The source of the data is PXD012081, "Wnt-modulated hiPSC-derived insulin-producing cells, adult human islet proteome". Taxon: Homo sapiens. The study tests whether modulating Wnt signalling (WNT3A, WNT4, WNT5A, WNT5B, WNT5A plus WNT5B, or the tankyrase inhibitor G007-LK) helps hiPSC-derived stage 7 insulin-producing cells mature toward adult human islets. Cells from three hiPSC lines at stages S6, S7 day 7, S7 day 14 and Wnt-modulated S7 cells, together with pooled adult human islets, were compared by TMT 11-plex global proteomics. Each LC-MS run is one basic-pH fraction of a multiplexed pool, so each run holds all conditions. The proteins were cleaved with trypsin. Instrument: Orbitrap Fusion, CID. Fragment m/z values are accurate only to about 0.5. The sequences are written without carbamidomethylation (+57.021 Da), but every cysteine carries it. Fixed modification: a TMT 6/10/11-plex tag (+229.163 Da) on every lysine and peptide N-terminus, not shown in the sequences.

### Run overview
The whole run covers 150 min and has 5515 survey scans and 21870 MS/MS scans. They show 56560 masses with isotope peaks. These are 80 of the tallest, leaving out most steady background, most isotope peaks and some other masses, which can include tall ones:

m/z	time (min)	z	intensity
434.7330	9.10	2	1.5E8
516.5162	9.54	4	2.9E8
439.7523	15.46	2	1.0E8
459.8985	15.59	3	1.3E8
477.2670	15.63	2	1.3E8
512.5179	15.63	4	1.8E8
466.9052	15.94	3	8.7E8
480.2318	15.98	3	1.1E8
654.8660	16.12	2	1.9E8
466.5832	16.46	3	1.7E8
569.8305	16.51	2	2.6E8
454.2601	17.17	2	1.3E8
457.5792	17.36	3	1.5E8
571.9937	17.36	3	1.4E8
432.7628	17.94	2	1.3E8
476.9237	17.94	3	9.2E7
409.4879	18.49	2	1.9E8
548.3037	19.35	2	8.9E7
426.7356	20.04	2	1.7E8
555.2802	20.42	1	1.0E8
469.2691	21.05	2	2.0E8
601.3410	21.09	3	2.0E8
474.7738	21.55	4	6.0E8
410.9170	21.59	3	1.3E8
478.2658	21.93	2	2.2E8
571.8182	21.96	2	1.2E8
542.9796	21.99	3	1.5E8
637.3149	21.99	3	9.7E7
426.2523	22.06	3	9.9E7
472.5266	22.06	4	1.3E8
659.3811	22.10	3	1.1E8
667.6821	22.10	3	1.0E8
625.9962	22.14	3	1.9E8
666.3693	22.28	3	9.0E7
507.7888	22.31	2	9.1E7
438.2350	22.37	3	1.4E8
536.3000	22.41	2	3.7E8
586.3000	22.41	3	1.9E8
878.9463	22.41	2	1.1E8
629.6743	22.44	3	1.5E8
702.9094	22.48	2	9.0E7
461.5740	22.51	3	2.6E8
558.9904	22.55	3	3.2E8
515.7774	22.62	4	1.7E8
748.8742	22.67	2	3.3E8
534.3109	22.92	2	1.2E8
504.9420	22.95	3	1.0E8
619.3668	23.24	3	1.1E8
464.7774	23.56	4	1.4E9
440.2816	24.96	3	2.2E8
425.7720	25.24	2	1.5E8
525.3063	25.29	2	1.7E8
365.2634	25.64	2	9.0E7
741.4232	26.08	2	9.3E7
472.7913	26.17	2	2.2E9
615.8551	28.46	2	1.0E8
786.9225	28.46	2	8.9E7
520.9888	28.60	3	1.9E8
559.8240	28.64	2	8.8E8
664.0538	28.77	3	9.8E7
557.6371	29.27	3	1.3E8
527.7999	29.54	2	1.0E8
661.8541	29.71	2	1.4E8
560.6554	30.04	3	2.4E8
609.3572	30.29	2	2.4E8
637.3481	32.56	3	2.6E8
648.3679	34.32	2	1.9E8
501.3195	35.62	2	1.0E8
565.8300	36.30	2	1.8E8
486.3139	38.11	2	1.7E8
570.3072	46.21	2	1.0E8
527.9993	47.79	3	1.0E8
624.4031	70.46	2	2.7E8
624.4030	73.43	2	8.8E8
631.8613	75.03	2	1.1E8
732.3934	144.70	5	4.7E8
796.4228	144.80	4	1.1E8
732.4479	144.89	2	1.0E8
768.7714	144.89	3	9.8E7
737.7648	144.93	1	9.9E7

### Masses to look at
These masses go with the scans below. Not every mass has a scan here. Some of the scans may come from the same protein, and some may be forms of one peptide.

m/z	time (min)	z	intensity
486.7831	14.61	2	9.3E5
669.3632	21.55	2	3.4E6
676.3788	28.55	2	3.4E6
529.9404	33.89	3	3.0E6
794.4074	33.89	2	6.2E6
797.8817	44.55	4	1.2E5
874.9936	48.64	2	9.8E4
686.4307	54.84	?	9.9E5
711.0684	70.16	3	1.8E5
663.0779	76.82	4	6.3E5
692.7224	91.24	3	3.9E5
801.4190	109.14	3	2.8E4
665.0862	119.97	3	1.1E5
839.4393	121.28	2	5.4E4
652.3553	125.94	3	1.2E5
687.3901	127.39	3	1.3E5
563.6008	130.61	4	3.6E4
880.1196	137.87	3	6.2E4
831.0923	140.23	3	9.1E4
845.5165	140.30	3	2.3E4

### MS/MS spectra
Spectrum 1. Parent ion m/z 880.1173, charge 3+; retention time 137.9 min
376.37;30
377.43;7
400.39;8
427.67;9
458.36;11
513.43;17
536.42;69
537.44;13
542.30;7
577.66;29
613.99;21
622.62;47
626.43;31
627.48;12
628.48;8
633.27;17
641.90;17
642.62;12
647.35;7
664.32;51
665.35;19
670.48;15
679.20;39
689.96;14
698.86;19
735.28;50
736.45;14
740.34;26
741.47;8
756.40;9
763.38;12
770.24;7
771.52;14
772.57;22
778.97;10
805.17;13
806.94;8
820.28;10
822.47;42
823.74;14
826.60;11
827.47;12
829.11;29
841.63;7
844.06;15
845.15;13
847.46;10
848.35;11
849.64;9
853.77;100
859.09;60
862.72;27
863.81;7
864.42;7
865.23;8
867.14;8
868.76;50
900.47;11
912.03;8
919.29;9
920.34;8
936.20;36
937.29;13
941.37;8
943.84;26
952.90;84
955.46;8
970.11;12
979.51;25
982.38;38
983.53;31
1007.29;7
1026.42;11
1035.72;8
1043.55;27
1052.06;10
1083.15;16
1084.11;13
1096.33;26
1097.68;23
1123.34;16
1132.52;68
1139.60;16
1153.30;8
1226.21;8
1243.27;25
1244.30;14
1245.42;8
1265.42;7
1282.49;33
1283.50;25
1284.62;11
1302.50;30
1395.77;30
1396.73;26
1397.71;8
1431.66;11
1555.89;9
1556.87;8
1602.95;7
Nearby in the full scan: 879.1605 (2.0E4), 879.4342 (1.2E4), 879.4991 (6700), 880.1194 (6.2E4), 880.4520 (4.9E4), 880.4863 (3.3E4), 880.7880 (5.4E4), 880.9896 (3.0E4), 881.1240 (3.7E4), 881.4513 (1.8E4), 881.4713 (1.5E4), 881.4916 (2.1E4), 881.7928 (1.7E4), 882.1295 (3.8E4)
Labelled peaks: y1 +K 376.37 | y2 +C 536.42 | y3 +Q 664.32 | y4 +A 735.28 | y5 +S 822.47 | y6 +N 936.20 | y7++ +M(+15.99) 542.30 | y8++ +C 622.62 | y9++ +L 679.20 | y12++ +NGE 829.11 | y15++ +NLE 1007.29 | b2 +GI 400.39 | b3 +I 513.43 | b4 +I 626.43 | b5 +N 740.34 | b6 +L 853.77 | b7 +E 982.38 | b9++ +NG 577.66 | b10 +E 1282.49 | b10++ 641.90 | b11 +L 1395.77 | b11++ 698.86 | b12 +C 1555.89 | b15++ +M(+15.99)NS 952.90 | b17++ +AQ 1052.06 | b18++ +C 1132.52 | y3-NH3 647.35 | y1 isotope 377.43 | y2 isotope 537.44 | b4 isotope 627.48 | y3 isotope 665.35 | y4 isotope 736.45 | b5 isotope 741.47 | y6 isotope 937.29 | b7 isotope 983.53 | b10 isotope 1283.50 | b11 isotope 1396.73 | b12 isotope 1556.87
Best match: GIIINLENGELCM(+15.99)NSAQCK
ID confidence: high, 99%
From: Colipase (CLPS, P04118)

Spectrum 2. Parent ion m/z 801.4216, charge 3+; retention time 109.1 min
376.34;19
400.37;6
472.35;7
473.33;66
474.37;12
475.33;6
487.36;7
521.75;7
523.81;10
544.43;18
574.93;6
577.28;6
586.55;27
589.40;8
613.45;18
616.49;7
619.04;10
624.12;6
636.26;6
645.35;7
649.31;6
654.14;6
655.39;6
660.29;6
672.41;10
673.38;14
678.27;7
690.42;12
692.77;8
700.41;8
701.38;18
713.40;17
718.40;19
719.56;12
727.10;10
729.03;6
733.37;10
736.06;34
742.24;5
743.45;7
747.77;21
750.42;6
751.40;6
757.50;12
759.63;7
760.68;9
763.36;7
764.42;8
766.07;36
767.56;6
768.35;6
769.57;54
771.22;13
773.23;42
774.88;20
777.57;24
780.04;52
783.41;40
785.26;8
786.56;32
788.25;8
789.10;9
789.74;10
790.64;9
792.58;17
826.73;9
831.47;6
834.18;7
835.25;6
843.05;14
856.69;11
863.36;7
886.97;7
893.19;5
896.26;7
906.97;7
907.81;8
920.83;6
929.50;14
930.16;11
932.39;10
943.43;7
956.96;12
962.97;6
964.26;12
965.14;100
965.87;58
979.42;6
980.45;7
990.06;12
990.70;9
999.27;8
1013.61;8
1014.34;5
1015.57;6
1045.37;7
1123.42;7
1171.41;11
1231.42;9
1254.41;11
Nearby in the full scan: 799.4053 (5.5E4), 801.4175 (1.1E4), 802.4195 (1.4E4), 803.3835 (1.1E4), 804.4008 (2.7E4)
Labelled peaks: y1 +K 376.34 | y2 +P 473.33 | y3 +A 544.43 | y4 +Q 672.41 | y8++ 574.93 | y16++ 1013.61 | b4 733.37 | b14++ 930.16 | b15++ +A 965.87 | b9-H2O++ 619.04 | y2 isotope 474.37
Best match: FDQLYGSTITSCQQAPK
ID confidence: high, 99%
From: Teneurin-4 (TENM4, Q6N022)

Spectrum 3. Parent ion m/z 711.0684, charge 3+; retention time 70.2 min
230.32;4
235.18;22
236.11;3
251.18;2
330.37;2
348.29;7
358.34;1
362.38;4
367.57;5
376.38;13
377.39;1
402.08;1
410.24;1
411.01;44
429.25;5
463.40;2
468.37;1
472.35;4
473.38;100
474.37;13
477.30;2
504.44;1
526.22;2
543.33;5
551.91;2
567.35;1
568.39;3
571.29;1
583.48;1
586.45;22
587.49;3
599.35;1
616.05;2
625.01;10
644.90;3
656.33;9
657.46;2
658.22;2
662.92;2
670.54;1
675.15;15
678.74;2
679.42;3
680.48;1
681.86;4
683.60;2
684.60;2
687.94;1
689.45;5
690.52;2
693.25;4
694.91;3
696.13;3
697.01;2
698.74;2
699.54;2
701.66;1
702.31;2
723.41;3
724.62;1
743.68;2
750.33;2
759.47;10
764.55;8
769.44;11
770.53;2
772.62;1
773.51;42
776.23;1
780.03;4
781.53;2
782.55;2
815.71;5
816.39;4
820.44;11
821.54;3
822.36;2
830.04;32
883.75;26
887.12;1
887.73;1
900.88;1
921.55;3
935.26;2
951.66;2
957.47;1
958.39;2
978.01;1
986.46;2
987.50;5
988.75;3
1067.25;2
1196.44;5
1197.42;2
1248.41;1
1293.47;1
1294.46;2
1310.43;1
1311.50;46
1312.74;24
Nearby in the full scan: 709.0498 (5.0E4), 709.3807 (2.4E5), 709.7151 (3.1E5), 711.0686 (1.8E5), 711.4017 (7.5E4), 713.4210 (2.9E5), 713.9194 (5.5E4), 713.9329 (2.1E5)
Labelled peaks: y1 +K 376.38 | y2 +P 473.38 | y3 +L 586.45 | y4 +H 723.41 | y4++ 362.38 | y5 +P 820.44 | y5++ 411.01 | y9++ 625.01 | y10++ +N 681.86 | b3 +QGQ 543.33 | b5 +II 769.44 | b6 +N 883.75 | b10 1311.50 | b12++ +PH 773.51 | b13++ +L 830.04 | b4 or b10++ 656.33 | y1 isotope 377.39 | y2 isotope 474.37 | y3 isotope 587.49 | b5 isotope 770.53 | y5 isotope 821.54
Best match: QGQIINPSEDPHLPK
ID confidence: high, 99%
From: 2-oxoisovalerate dehydrogenase subunit alpha, mitochondrial (BCKDHA, P12694)

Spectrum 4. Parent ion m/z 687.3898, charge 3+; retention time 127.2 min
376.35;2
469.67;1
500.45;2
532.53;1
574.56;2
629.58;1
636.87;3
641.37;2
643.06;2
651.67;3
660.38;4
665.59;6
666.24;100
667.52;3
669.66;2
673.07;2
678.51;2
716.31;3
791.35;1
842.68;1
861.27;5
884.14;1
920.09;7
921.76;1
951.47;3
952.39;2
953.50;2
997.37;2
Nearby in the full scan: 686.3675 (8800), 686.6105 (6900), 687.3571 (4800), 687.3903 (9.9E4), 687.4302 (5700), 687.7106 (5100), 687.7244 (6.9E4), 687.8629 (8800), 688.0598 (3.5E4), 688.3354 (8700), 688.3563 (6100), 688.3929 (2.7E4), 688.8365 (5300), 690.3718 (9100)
Labelled peaks: b10++ 673.07
Best match: TNLAM(+15.99)MRPALPGWK
ID confidence: low, 60%
Other contenders: TNLAMM(+15.99)RPALPGWK (very low, 25%)
Too few site-determining ions to place the modification firmly.
From: Phosphoenolpyruvate carboxykinase [GTP], mitochondrial (PCK2, Q16822)

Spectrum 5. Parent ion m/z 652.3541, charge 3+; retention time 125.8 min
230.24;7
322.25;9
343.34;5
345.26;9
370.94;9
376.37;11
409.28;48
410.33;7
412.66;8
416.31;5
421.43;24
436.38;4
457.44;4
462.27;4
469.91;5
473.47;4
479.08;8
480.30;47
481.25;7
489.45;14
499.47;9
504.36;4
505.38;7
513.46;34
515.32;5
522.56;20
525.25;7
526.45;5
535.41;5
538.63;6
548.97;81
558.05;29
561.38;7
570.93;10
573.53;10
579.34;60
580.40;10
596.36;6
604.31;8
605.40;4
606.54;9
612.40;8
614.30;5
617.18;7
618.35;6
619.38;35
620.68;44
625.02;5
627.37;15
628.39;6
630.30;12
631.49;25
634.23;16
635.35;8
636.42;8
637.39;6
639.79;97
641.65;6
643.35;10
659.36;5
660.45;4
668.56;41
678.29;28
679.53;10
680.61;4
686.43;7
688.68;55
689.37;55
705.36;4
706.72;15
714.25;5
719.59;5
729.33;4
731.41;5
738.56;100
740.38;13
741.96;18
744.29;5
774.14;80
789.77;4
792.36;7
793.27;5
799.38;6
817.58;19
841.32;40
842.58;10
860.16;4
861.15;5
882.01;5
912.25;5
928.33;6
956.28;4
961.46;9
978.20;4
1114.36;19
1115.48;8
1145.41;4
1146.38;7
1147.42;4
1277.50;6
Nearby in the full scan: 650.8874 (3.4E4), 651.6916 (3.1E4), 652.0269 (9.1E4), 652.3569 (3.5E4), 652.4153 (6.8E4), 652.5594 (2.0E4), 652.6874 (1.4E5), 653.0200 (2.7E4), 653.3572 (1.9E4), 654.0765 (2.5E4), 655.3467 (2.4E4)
Labelled peaks: y2 +M(+15.99)R 322.25 | y3 +S 409.28 | y4 +A 480.30 | y5 +V 579.34 | y6 +V 678.29 | y7 +Y 841.32 | y8 +A 912.25 | y10 +DS 1114.36 | b1 +I 343.34 | b3 +GV 499.47 | b4 +Q 627.37 | b5 +L 740.38 | b8++ +TDS 522.56 | b10 +AY 1277.50 | b10++ 639.79 | b11++ +V 689.37 | b12++ +V 738.56 | b13++ +A 774.14 | b14++ +S 817.58 | b8-H2O++ 513.46 | b10-H2O++ 630.30 | y7++ or b6++ 421.43 | b9-H2O++ or y10-H2O++ 548.97 | b9++ or y10++ 558.05 | y3 isotope 410.33 | y5 isotope 580.40 | b4 isotope 628.39 | y10 isotope 1115.48
Best match: IGVQLTDSAYVVASM(+15.99)R
ID confidence: high, 99%
From: Phosphoenolpyruvate carboxykinase [GTP], mitochondrial (PCK2, Q16822)

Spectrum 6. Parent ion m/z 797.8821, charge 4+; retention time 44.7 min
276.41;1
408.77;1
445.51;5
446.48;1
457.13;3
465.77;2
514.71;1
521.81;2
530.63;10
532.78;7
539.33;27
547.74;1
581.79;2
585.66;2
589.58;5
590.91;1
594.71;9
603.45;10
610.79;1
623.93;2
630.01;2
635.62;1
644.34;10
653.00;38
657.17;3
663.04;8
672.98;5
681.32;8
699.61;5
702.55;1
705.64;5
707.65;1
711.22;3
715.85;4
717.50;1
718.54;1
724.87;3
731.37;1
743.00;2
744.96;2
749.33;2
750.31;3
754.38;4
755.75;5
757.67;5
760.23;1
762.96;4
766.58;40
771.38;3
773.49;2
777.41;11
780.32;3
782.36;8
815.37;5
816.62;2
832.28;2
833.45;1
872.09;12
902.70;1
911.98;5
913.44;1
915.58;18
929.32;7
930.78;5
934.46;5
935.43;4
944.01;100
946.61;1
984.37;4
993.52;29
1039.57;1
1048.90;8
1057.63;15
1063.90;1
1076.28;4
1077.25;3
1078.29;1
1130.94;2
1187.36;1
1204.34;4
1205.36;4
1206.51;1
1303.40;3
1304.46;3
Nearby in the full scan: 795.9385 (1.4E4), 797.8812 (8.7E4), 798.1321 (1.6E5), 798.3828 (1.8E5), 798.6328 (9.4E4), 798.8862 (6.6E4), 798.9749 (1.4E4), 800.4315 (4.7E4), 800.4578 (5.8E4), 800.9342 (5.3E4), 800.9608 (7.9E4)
Labelled peaks: y5 644.34 | y13++ 749.33 | b8 929.32
Best match: SGASGPENFQVGSM(+15.99)PPAQQQITSGQM(+15.99)HR
ID confidence: fairly high, 90%
From: Talin-1 (TLN1, Q9Y490)

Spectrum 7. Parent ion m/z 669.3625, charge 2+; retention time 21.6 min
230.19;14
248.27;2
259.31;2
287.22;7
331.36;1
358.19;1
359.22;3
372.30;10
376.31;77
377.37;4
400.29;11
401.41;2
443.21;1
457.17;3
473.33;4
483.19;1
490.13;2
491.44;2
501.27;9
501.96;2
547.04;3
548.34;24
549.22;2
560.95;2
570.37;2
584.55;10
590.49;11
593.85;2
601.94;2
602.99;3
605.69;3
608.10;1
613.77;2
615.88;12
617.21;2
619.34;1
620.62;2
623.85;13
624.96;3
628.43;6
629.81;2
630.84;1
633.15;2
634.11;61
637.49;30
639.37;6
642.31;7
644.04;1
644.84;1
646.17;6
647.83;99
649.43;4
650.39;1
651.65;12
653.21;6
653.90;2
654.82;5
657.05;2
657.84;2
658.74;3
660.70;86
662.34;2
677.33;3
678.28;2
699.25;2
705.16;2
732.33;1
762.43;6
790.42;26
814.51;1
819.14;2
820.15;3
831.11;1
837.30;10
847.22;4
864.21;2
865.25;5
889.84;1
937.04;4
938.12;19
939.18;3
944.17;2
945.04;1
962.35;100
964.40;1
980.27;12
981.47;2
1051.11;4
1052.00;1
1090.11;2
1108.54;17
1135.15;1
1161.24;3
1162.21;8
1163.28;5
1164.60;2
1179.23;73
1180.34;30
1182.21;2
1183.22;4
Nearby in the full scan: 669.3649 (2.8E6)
Labelled peaks: y1 +K 376.31 | y3 +GD 548.34 | y4 +E 677.33 | y5 +C 837.30 | b1 +G 287.22 | b2 +L 400.29 | b3 +T 501.27 | b5 +CE 790.42 | b7 +GD 962.35 | y1-NH3 359.22 | a2 372.30 | a5 762.43 | precursor-H2O++ 660.70 | y1 isotope 377.37 | b2 isotope 401.41 | y3 isotope 549.22
Best match: GLTCEGDK
ID confidence: high, 99%
From: Colipase (CLPS, P04118)

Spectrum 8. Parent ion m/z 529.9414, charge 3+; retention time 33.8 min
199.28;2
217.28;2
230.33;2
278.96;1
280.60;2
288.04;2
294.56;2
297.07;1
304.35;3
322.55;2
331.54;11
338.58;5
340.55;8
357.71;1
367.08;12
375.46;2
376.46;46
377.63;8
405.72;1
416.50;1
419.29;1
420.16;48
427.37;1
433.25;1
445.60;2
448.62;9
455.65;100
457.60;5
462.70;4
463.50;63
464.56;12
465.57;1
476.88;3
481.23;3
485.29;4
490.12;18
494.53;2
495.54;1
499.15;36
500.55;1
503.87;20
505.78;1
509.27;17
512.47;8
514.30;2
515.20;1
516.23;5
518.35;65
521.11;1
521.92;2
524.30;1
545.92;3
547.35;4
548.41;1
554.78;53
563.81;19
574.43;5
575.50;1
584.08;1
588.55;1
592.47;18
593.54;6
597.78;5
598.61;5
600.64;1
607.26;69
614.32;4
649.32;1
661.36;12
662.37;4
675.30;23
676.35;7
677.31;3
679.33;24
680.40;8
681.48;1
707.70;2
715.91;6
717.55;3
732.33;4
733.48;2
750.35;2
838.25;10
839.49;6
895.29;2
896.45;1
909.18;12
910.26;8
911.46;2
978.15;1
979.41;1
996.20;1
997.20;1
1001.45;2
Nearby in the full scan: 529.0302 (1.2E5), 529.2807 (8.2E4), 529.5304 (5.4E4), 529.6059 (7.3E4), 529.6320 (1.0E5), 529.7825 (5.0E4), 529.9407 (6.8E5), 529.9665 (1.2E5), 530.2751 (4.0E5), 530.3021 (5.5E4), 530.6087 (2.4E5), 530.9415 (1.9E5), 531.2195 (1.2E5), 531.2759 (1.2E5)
Labelled peaks: y2 +SK 463.50 | y3 +E 592.47 | y4 +S 679.33 | y4++ 340.55 | b3 +DAM 547.35 | b4 +Q 675.30 | b5 +Y 838.25 | b5++ 420.16 | b6 +A 909.18 | b6++ 455.65 | b7++ +S 499.15 | b9++ +ES 607.26 | y4-H2O 661.36 | y7-H2O++ 512.47 | y2 isotope 464.56 | b3 isotope 548.41 | y3 isotope 593.54 | b4 isotope 676.35 | y4 isotope 680.40 | b6 isotope 910.26
Best match: DAMQYASESK
ID confidence: high, 99%
From: Clathrin heavy chain 1 (CLTC, Q00610)

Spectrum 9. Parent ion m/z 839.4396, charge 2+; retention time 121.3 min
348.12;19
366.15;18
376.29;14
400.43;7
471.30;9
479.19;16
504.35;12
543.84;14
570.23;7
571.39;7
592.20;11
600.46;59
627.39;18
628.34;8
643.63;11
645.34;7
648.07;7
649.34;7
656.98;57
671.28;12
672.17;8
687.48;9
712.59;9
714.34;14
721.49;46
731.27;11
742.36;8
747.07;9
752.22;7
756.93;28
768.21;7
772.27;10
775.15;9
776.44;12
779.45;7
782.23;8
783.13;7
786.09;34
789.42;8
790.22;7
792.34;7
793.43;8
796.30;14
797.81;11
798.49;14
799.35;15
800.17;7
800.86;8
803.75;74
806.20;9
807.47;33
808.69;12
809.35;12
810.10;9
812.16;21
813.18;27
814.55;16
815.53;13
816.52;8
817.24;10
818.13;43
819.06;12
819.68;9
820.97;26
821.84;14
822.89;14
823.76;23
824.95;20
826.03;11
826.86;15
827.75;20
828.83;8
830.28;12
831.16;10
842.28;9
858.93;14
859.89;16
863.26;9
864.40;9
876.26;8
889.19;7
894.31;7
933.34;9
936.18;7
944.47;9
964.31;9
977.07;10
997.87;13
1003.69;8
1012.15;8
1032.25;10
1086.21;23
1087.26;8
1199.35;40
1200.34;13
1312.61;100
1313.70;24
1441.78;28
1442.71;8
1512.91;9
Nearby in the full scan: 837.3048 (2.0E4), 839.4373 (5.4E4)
Labelled peaks: y3 +EAM(+15.99) 366.15 | y4 +I 479.19 | y5 +L 592.20 | y8 +QPF 964.31 | b2 +AV 400.43 | b3 +A 471.30 | b4 +E 600.46 | b5 +N 714.34 | b6 +Q 842.28 | b9 +PFL 1199.35 | b10 +I 1312.61 | b11 +E 1441.78 | b12 +A 1512.91 | y3-H2O 348.12 | precursor-H2O++ 830.28 | b9 isotope 1200.34 | b10 isotope 1313.70 | b11 isotope 1442.71
Best match: AVAENQPFLIEAM(+15.99)
ID confidence: high, 99%
From: 2-oxoisovalerate dehydrogenase subunit alpha, mitochondrial (BCKDHA, P12694)

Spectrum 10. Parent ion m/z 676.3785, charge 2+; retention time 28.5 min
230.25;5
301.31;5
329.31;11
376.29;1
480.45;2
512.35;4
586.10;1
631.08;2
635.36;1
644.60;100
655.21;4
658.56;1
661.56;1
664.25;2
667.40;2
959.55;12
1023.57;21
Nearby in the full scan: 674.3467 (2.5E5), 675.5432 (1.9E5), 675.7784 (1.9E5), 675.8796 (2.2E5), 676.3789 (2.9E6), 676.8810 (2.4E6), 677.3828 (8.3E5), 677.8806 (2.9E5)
Labelled peaks: y1 +K 376.29 | y7 1023.57 | y7++ 512.35 | b1 +V 329.31 | b7-NH3 959.55 | a1 301.31 | precursor-H2O++ 667.40
Best match: VPCATAM(+15.99)K
ID confidence: fairly high, 90%
From: RNA polymerase II-associated protein 1 (RPAP1, Q9BWH6)

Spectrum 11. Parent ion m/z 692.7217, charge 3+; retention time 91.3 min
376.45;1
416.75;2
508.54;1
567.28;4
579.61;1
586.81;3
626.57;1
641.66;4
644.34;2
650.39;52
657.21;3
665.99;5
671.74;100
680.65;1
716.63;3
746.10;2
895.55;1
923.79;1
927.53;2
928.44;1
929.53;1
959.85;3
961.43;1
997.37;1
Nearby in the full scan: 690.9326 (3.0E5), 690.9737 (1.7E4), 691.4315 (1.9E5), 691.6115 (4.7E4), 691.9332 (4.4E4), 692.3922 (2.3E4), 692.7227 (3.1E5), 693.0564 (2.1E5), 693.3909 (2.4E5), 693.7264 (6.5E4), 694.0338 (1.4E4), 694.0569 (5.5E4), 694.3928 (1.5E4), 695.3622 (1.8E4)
Labelled peaks: y4 716.63 | y9++ 650.39
Best match: TNLAM(+15.99)M(+15.99)RPALPGWK
ID confidence: fairly high, 90%
From: Phosphoenolpyruvate carboxykinase [GTP], mitochondrial (PCK2, Q16822)

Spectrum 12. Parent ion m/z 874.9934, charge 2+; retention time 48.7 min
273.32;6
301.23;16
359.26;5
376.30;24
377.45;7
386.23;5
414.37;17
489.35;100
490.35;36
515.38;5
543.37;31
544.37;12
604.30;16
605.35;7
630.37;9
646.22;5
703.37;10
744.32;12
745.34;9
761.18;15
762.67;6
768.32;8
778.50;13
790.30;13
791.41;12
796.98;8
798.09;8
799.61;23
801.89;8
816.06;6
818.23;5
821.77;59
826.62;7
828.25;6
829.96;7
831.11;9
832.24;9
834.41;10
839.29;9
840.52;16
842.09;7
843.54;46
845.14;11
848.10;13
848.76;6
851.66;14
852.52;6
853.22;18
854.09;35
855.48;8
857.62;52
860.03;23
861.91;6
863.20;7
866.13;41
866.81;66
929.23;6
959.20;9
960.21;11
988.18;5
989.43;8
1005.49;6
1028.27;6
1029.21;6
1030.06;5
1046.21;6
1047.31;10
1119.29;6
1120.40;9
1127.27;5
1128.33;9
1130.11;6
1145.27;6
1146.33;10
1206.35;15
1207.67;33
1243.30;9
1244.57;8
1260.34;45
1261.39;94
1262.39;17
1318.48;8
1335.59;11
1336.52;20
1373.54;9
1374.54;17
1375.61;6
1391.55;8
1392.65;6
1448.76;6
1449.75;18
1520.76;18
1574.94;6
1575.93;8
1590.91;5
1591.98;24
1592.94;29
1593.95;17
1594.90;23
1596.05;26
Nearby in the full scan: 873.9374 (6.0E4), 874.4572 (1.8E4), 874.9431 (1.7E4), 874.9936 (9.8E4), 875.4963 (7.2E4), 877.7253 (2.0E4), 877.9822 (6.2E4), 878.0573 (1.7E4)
Labelled peaks: y1 +K 376.30 | y2 +L 489.35 | y4 +VD 703.37 | y7 +QSS 1005.49 | y10 +ESN 1335.59 | y11 +I 1448.76 | b1 +A 301.23 | b2 +I 414.37 | b3 +E 543.37 | b4 +S 630.37 | b5 +N 744.32 | y1-NH3 359.26 | b6-NH3 855.48 | a1 273.32 | a2 386.23 | a3 515.38 | y3 or y9++ 604.30 | precursor-H2O++ 866.13 | precursor-NH3++ 866.81 | y1 isotope 377.45 | y2 isotope 490.35 | b3 isotope 544.37
Best match: AIESNQSSVDLK
ID confidence: high, 99%
From: Nuclear exosome regulator NRDE2 (NRDE2, Q9H7Z3)

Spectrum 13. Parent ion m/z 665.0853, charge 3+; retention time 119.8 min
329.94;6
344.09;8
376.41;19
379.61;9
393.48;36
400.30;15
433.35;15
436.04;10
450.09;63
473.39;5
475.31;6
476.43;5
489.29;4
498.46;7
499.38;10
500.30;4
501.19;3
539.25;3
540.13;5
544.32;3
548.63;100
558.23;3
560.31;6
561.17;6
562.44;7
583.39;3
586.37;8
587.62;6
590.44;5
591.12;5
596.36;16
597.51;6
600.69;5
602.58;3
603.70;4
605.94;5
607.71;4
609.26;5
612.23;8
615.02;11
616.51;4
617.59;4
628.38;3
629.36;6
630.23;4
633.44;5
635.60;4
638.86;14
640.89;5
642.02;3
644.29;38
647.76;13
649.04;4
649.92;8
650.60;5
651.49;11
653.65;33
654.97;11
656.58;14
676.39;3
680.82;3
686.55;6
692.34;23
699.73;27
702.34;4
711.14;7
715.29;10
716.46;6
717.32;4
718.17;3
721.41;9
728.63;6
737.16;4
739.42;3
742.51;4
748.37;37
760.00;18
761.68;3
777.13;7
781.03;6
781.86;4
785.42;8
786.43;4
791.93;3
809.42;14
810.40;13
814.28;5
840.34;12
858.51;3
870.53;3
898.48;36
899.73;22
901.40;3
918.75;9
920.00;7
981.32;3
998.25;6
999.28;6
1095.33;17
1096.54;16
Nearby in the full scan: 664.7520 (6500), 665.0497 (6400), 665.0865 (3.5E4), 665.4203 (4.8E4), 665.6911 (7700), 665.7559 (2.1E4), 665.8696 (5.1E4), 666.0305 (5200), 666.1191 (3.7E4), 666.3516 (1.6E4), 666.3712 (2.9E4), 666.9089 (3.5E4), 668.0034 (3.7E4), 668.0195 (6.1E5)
Labelled peaks: y1 +K 376.41 | y2 +G 433.35 | y3 +Y 596.36 | y6 +SFA 901.40 | y8++ +PP 548.63 | b2 +KV 686.55 | b2++ 344.09 | b3 +V 785.42 | b3++ 393.48 | b4 +I 898.48 | b4++ 450.09 | b9++ 699.73 | b11++ +YG 809.42 | y3 isotope 597.51 | b3 isotope 786.43
Best match: KVVIPPSFAYGK
ID confidence: high, 99%
From: Peptidyl-prolyl cis-trans isomerase FKBP7 (FKBP7, Q9Y680)

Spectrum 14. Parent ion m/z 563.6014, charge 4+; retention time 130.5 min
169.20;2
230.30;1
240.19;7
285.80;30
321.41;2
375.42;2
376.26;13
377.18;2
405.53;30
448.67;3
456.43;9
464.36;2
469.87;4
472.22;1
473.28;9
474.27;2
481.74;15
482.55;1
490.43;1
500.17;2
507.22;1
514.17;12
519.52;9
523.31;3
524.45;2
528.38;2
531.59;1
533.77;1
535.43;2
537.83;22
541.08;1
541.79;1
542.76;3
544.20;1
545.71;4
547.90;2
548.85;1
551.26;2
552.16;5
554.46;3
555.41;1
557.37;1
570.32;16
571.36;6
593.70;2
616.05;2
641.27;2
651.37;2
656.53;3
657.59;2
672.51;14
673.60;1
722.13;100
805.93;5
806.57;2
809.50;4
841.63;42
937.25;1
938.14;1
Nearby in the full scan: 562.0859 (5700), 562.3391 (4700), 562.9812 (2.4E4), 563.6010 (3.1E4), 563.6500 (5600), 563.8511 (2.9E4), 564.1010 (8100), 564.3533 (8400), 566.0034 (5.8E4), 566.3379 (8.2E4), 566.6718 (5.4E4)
Labelled peaks: y1 +K 376.26 | y2 +P 473.28 | y3 +P 570.32 | y3++ 285.80 | y4 +A 641.27 | y6 +PA 809.50 | y6++ 405.53 | b8++ 616.05 | b9++ +L 672.51 | b10++ +V 722.13 | b12++ +PA 805.93 | b13++ +A 841.63 | a2 656.53 | y1 isotope 377.18 | y2 isotope 474.27 | y3 isotope 571.36
Best match: KPMSLASGLVPAAPPK
ID confidence: high, 99%
From: Microtubule-associated protein 4 (MAP4, P27816)

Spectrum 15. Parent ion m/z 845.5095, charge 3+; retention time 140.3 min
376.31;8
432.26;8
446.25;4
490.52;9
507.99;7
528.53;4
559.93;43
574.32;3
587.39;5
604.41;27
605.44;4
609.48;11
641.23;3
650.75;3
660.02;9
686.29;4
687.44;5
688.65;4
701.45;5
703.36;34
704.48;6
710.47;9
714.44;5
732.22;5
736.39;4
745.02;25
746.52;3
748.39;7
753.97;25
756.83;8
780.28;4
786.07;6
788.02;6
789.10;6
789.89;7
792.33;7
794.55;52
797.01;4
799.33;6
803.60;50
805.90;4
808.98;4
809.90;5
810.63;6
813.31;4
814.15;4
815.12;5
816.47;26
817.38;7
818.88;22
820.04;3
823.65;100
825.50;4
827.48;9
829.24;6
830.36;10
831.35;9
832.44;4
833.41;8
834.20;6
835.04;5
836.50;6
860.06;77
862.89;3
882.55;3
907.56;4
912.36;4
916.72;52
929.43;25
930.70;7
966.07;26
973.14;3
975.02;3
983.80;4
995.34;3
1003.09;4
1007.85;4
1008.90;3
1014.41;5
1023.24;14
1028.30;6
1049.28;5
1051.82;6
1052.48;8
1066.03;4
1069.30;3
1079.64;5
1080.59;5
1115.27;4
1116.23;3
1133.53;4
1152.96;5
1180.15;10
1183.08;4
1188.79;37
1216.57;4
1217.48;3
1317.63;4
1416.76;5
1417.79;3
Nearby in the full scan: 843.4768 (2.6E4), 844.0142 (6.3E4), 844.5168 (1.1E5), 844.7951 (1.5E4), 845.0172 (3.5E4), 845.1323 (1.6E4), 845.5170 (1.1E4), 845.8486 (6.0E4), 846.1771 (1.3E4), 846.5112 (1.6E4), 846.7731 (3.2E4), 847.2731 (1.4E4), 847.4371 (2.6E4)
Labelled peaks: y1 +K 376.31 | y2 +N 490.52 | y3 +N 604.41 | y4 +V 703.36 | y5 +I 816.47 | y6 +L 929.43 | y9 +TSV 1216.57 | y10 +T 1317.63 | y11 +V 1416.76 | y15++ 1052.48 | b2 +SD 432.26 | b6++ 559.93 | b8++ +VT 660.02 | b9++ +T 710.47 | b10++ +S 753.97 | b11++ +V 803.60 | b12++ +L 860.06 | b13++ +I 916.72 | b14++ +V 966.07 | b15++ +N 1023.24 | b10-H2O++ 745.02 | b11-H2O++ 794.55 | y3 isotope 605.44 | y4 isotope 704.48 | y5 isotope 817.38 | y9 isotope 1217.48 | y11 isotope 1417.79
Best match: SDLTKDVTTSVLIVNNK
ID confidence: high, 99%
From: Glycine N-methyltransferase (GNMT, Q14749)

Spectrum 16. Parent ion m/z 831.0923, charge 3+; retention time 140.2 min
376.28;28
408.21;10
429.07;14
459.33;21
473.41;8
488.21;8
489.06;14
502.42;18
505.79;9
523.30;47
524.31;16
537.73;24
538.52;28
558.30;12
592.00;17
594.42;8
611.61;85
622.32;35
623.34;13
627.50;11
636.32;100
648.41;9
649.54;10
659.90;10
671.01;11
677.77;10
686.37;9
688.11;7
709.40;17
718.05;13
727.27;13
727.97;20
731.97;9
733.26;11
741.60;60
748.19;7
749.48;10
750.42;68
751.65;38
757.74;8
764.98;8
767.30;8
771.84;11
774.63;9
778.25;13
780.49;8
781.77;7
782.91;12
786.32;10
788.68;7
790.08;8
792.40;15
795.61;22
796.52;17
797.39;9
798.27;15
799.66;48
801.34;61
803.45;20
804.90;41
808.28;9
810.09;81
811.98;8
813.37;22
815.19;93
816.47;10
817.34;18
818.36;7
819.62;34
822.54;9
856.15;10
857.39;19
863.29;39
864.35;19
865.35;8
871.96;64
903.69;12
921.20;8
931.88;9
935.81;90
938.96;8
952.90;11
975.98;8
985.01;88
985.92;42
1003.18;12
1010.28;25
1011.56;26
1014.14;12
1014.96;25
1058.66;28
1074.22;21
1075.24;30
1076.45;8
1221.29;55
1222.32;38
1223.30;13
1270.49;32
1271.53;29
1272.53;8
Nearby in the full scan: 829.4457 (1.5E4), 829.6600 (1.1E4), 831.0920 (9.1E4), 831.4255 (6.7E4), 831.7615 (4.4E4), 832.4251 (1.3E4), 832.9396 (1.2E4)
Labelled peaks: y2 +M(+15.99)K 523.30 | y3 +V 622.32 | y4 +Q 750.42 | y5 +I 863.29 | y6 +F 1010.28 | y8 +PY 1270.49 | y8++ 636.32 | y11++ +FAM 810.09 | b8 1221.29 | b8++ 611.61 | b9++ +P 659.90 | b10++ +Y 741.60 | b11++ +F 815.19 | b13++ +IQ 935.81 | b14++ +V 985.01 | y2 isotope 524.31 | y3 isotope 623.34 | y5 isotope 864.35 | b8 isotope 1222.32 | y8 isotope 1271.53
Best match: HNIM(+31.99)DFAMPYFIQVM(+15.99)K
ID confidence: low, 50%
Other contenders: HNIMDFAM(+31.99)PYFIQVM(+15.99)K (very low, 35%)
Too few site-determining ions to place the modification firmly.
From: Clathrin heavy chain 1 (CLTC, Q00610)

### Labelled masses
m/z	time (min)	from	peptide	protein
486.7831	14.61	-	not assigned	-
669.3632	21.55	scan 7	GLTCEGDK	CLPS
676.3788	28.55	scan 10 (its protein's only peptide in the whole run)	VPCATAM(+15.99)K	RPAP1 (rests on one peptide)
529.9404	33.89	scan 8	DAMQYASESK	CLTC
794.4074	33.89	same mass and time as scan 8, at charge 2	DAMQYASESK	CLTC
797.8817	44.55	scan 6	SGASGPENFQVGSM(+15.99)PPAQQQITSGQM(+15.99)HR	TLN1
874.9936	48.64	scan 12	AIESNQSSVDLK	NRDE2
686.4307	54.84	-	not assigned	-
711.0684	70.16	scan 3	QGQIINPSEDPHLPK	BCKDHA
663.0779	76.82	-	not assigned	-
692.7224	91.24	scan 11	TNLAM(+15.99)M(+15.99)RPALPGWK	PCK2
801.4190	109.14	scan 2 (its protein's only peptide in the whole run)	FDQLYGSTITSCQQAPK	TENM4 (rests on one peptide)
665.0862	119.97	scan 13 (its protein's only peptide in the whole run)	KVVIPPSFAYGK	FKBP7 (rests on one peptide)
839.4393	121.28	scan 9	AVAENQPFLIEAM(+15.99)	BCKDHA
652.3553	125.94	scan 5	IGVQLTDSAYVVASM(+15.99)R	PCK2
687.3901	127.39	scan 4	TNLAM(+15.99)MRPALPGWK (site uncertain)	PCK2
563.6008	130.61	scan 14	KPMSLASGLVPAAPPK	MAP4
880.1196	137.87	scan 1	GIIINLENGELCM(+15.99)NSAQCK	CLPS
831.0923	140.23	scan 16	HNIM(+31.99)DFAMPYFIQVM(+15.99)K (site uncertain)	CLTC
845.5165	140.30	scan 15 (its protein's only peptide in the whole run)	SDLTKDVTTSVLIVNNK	GNMT (rests on one peptide)

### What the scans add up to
- Scans 1 and 7: 2 peptides of Colipase (CLPS, P04118). These scans cover residues 23-41 and 83-90 of its 112 residues.
- Scans 3 and 9: 2 peptides of 2-oxoisovalerate dehydrogenase subunit alpha, mitochondrial (BCKDHA, P12694). These scans cover residues 85-99 and 317-329 of its 445 residues.
- Scans 4, 5 and 11: 2 peptides of Phosphoenolpyruvate carboxykinase [GTP], mitochondrial (PCK2, Q16822). These scans cover residues 174-189 and 309-322 of its 640 residues.
- Scans 8 and 16: 2 peptides of Clathrin heavy chain 1 (CLTC, Q00610). These scans cover residues 1536-1545 and 1589-1604 of its 1675 residues.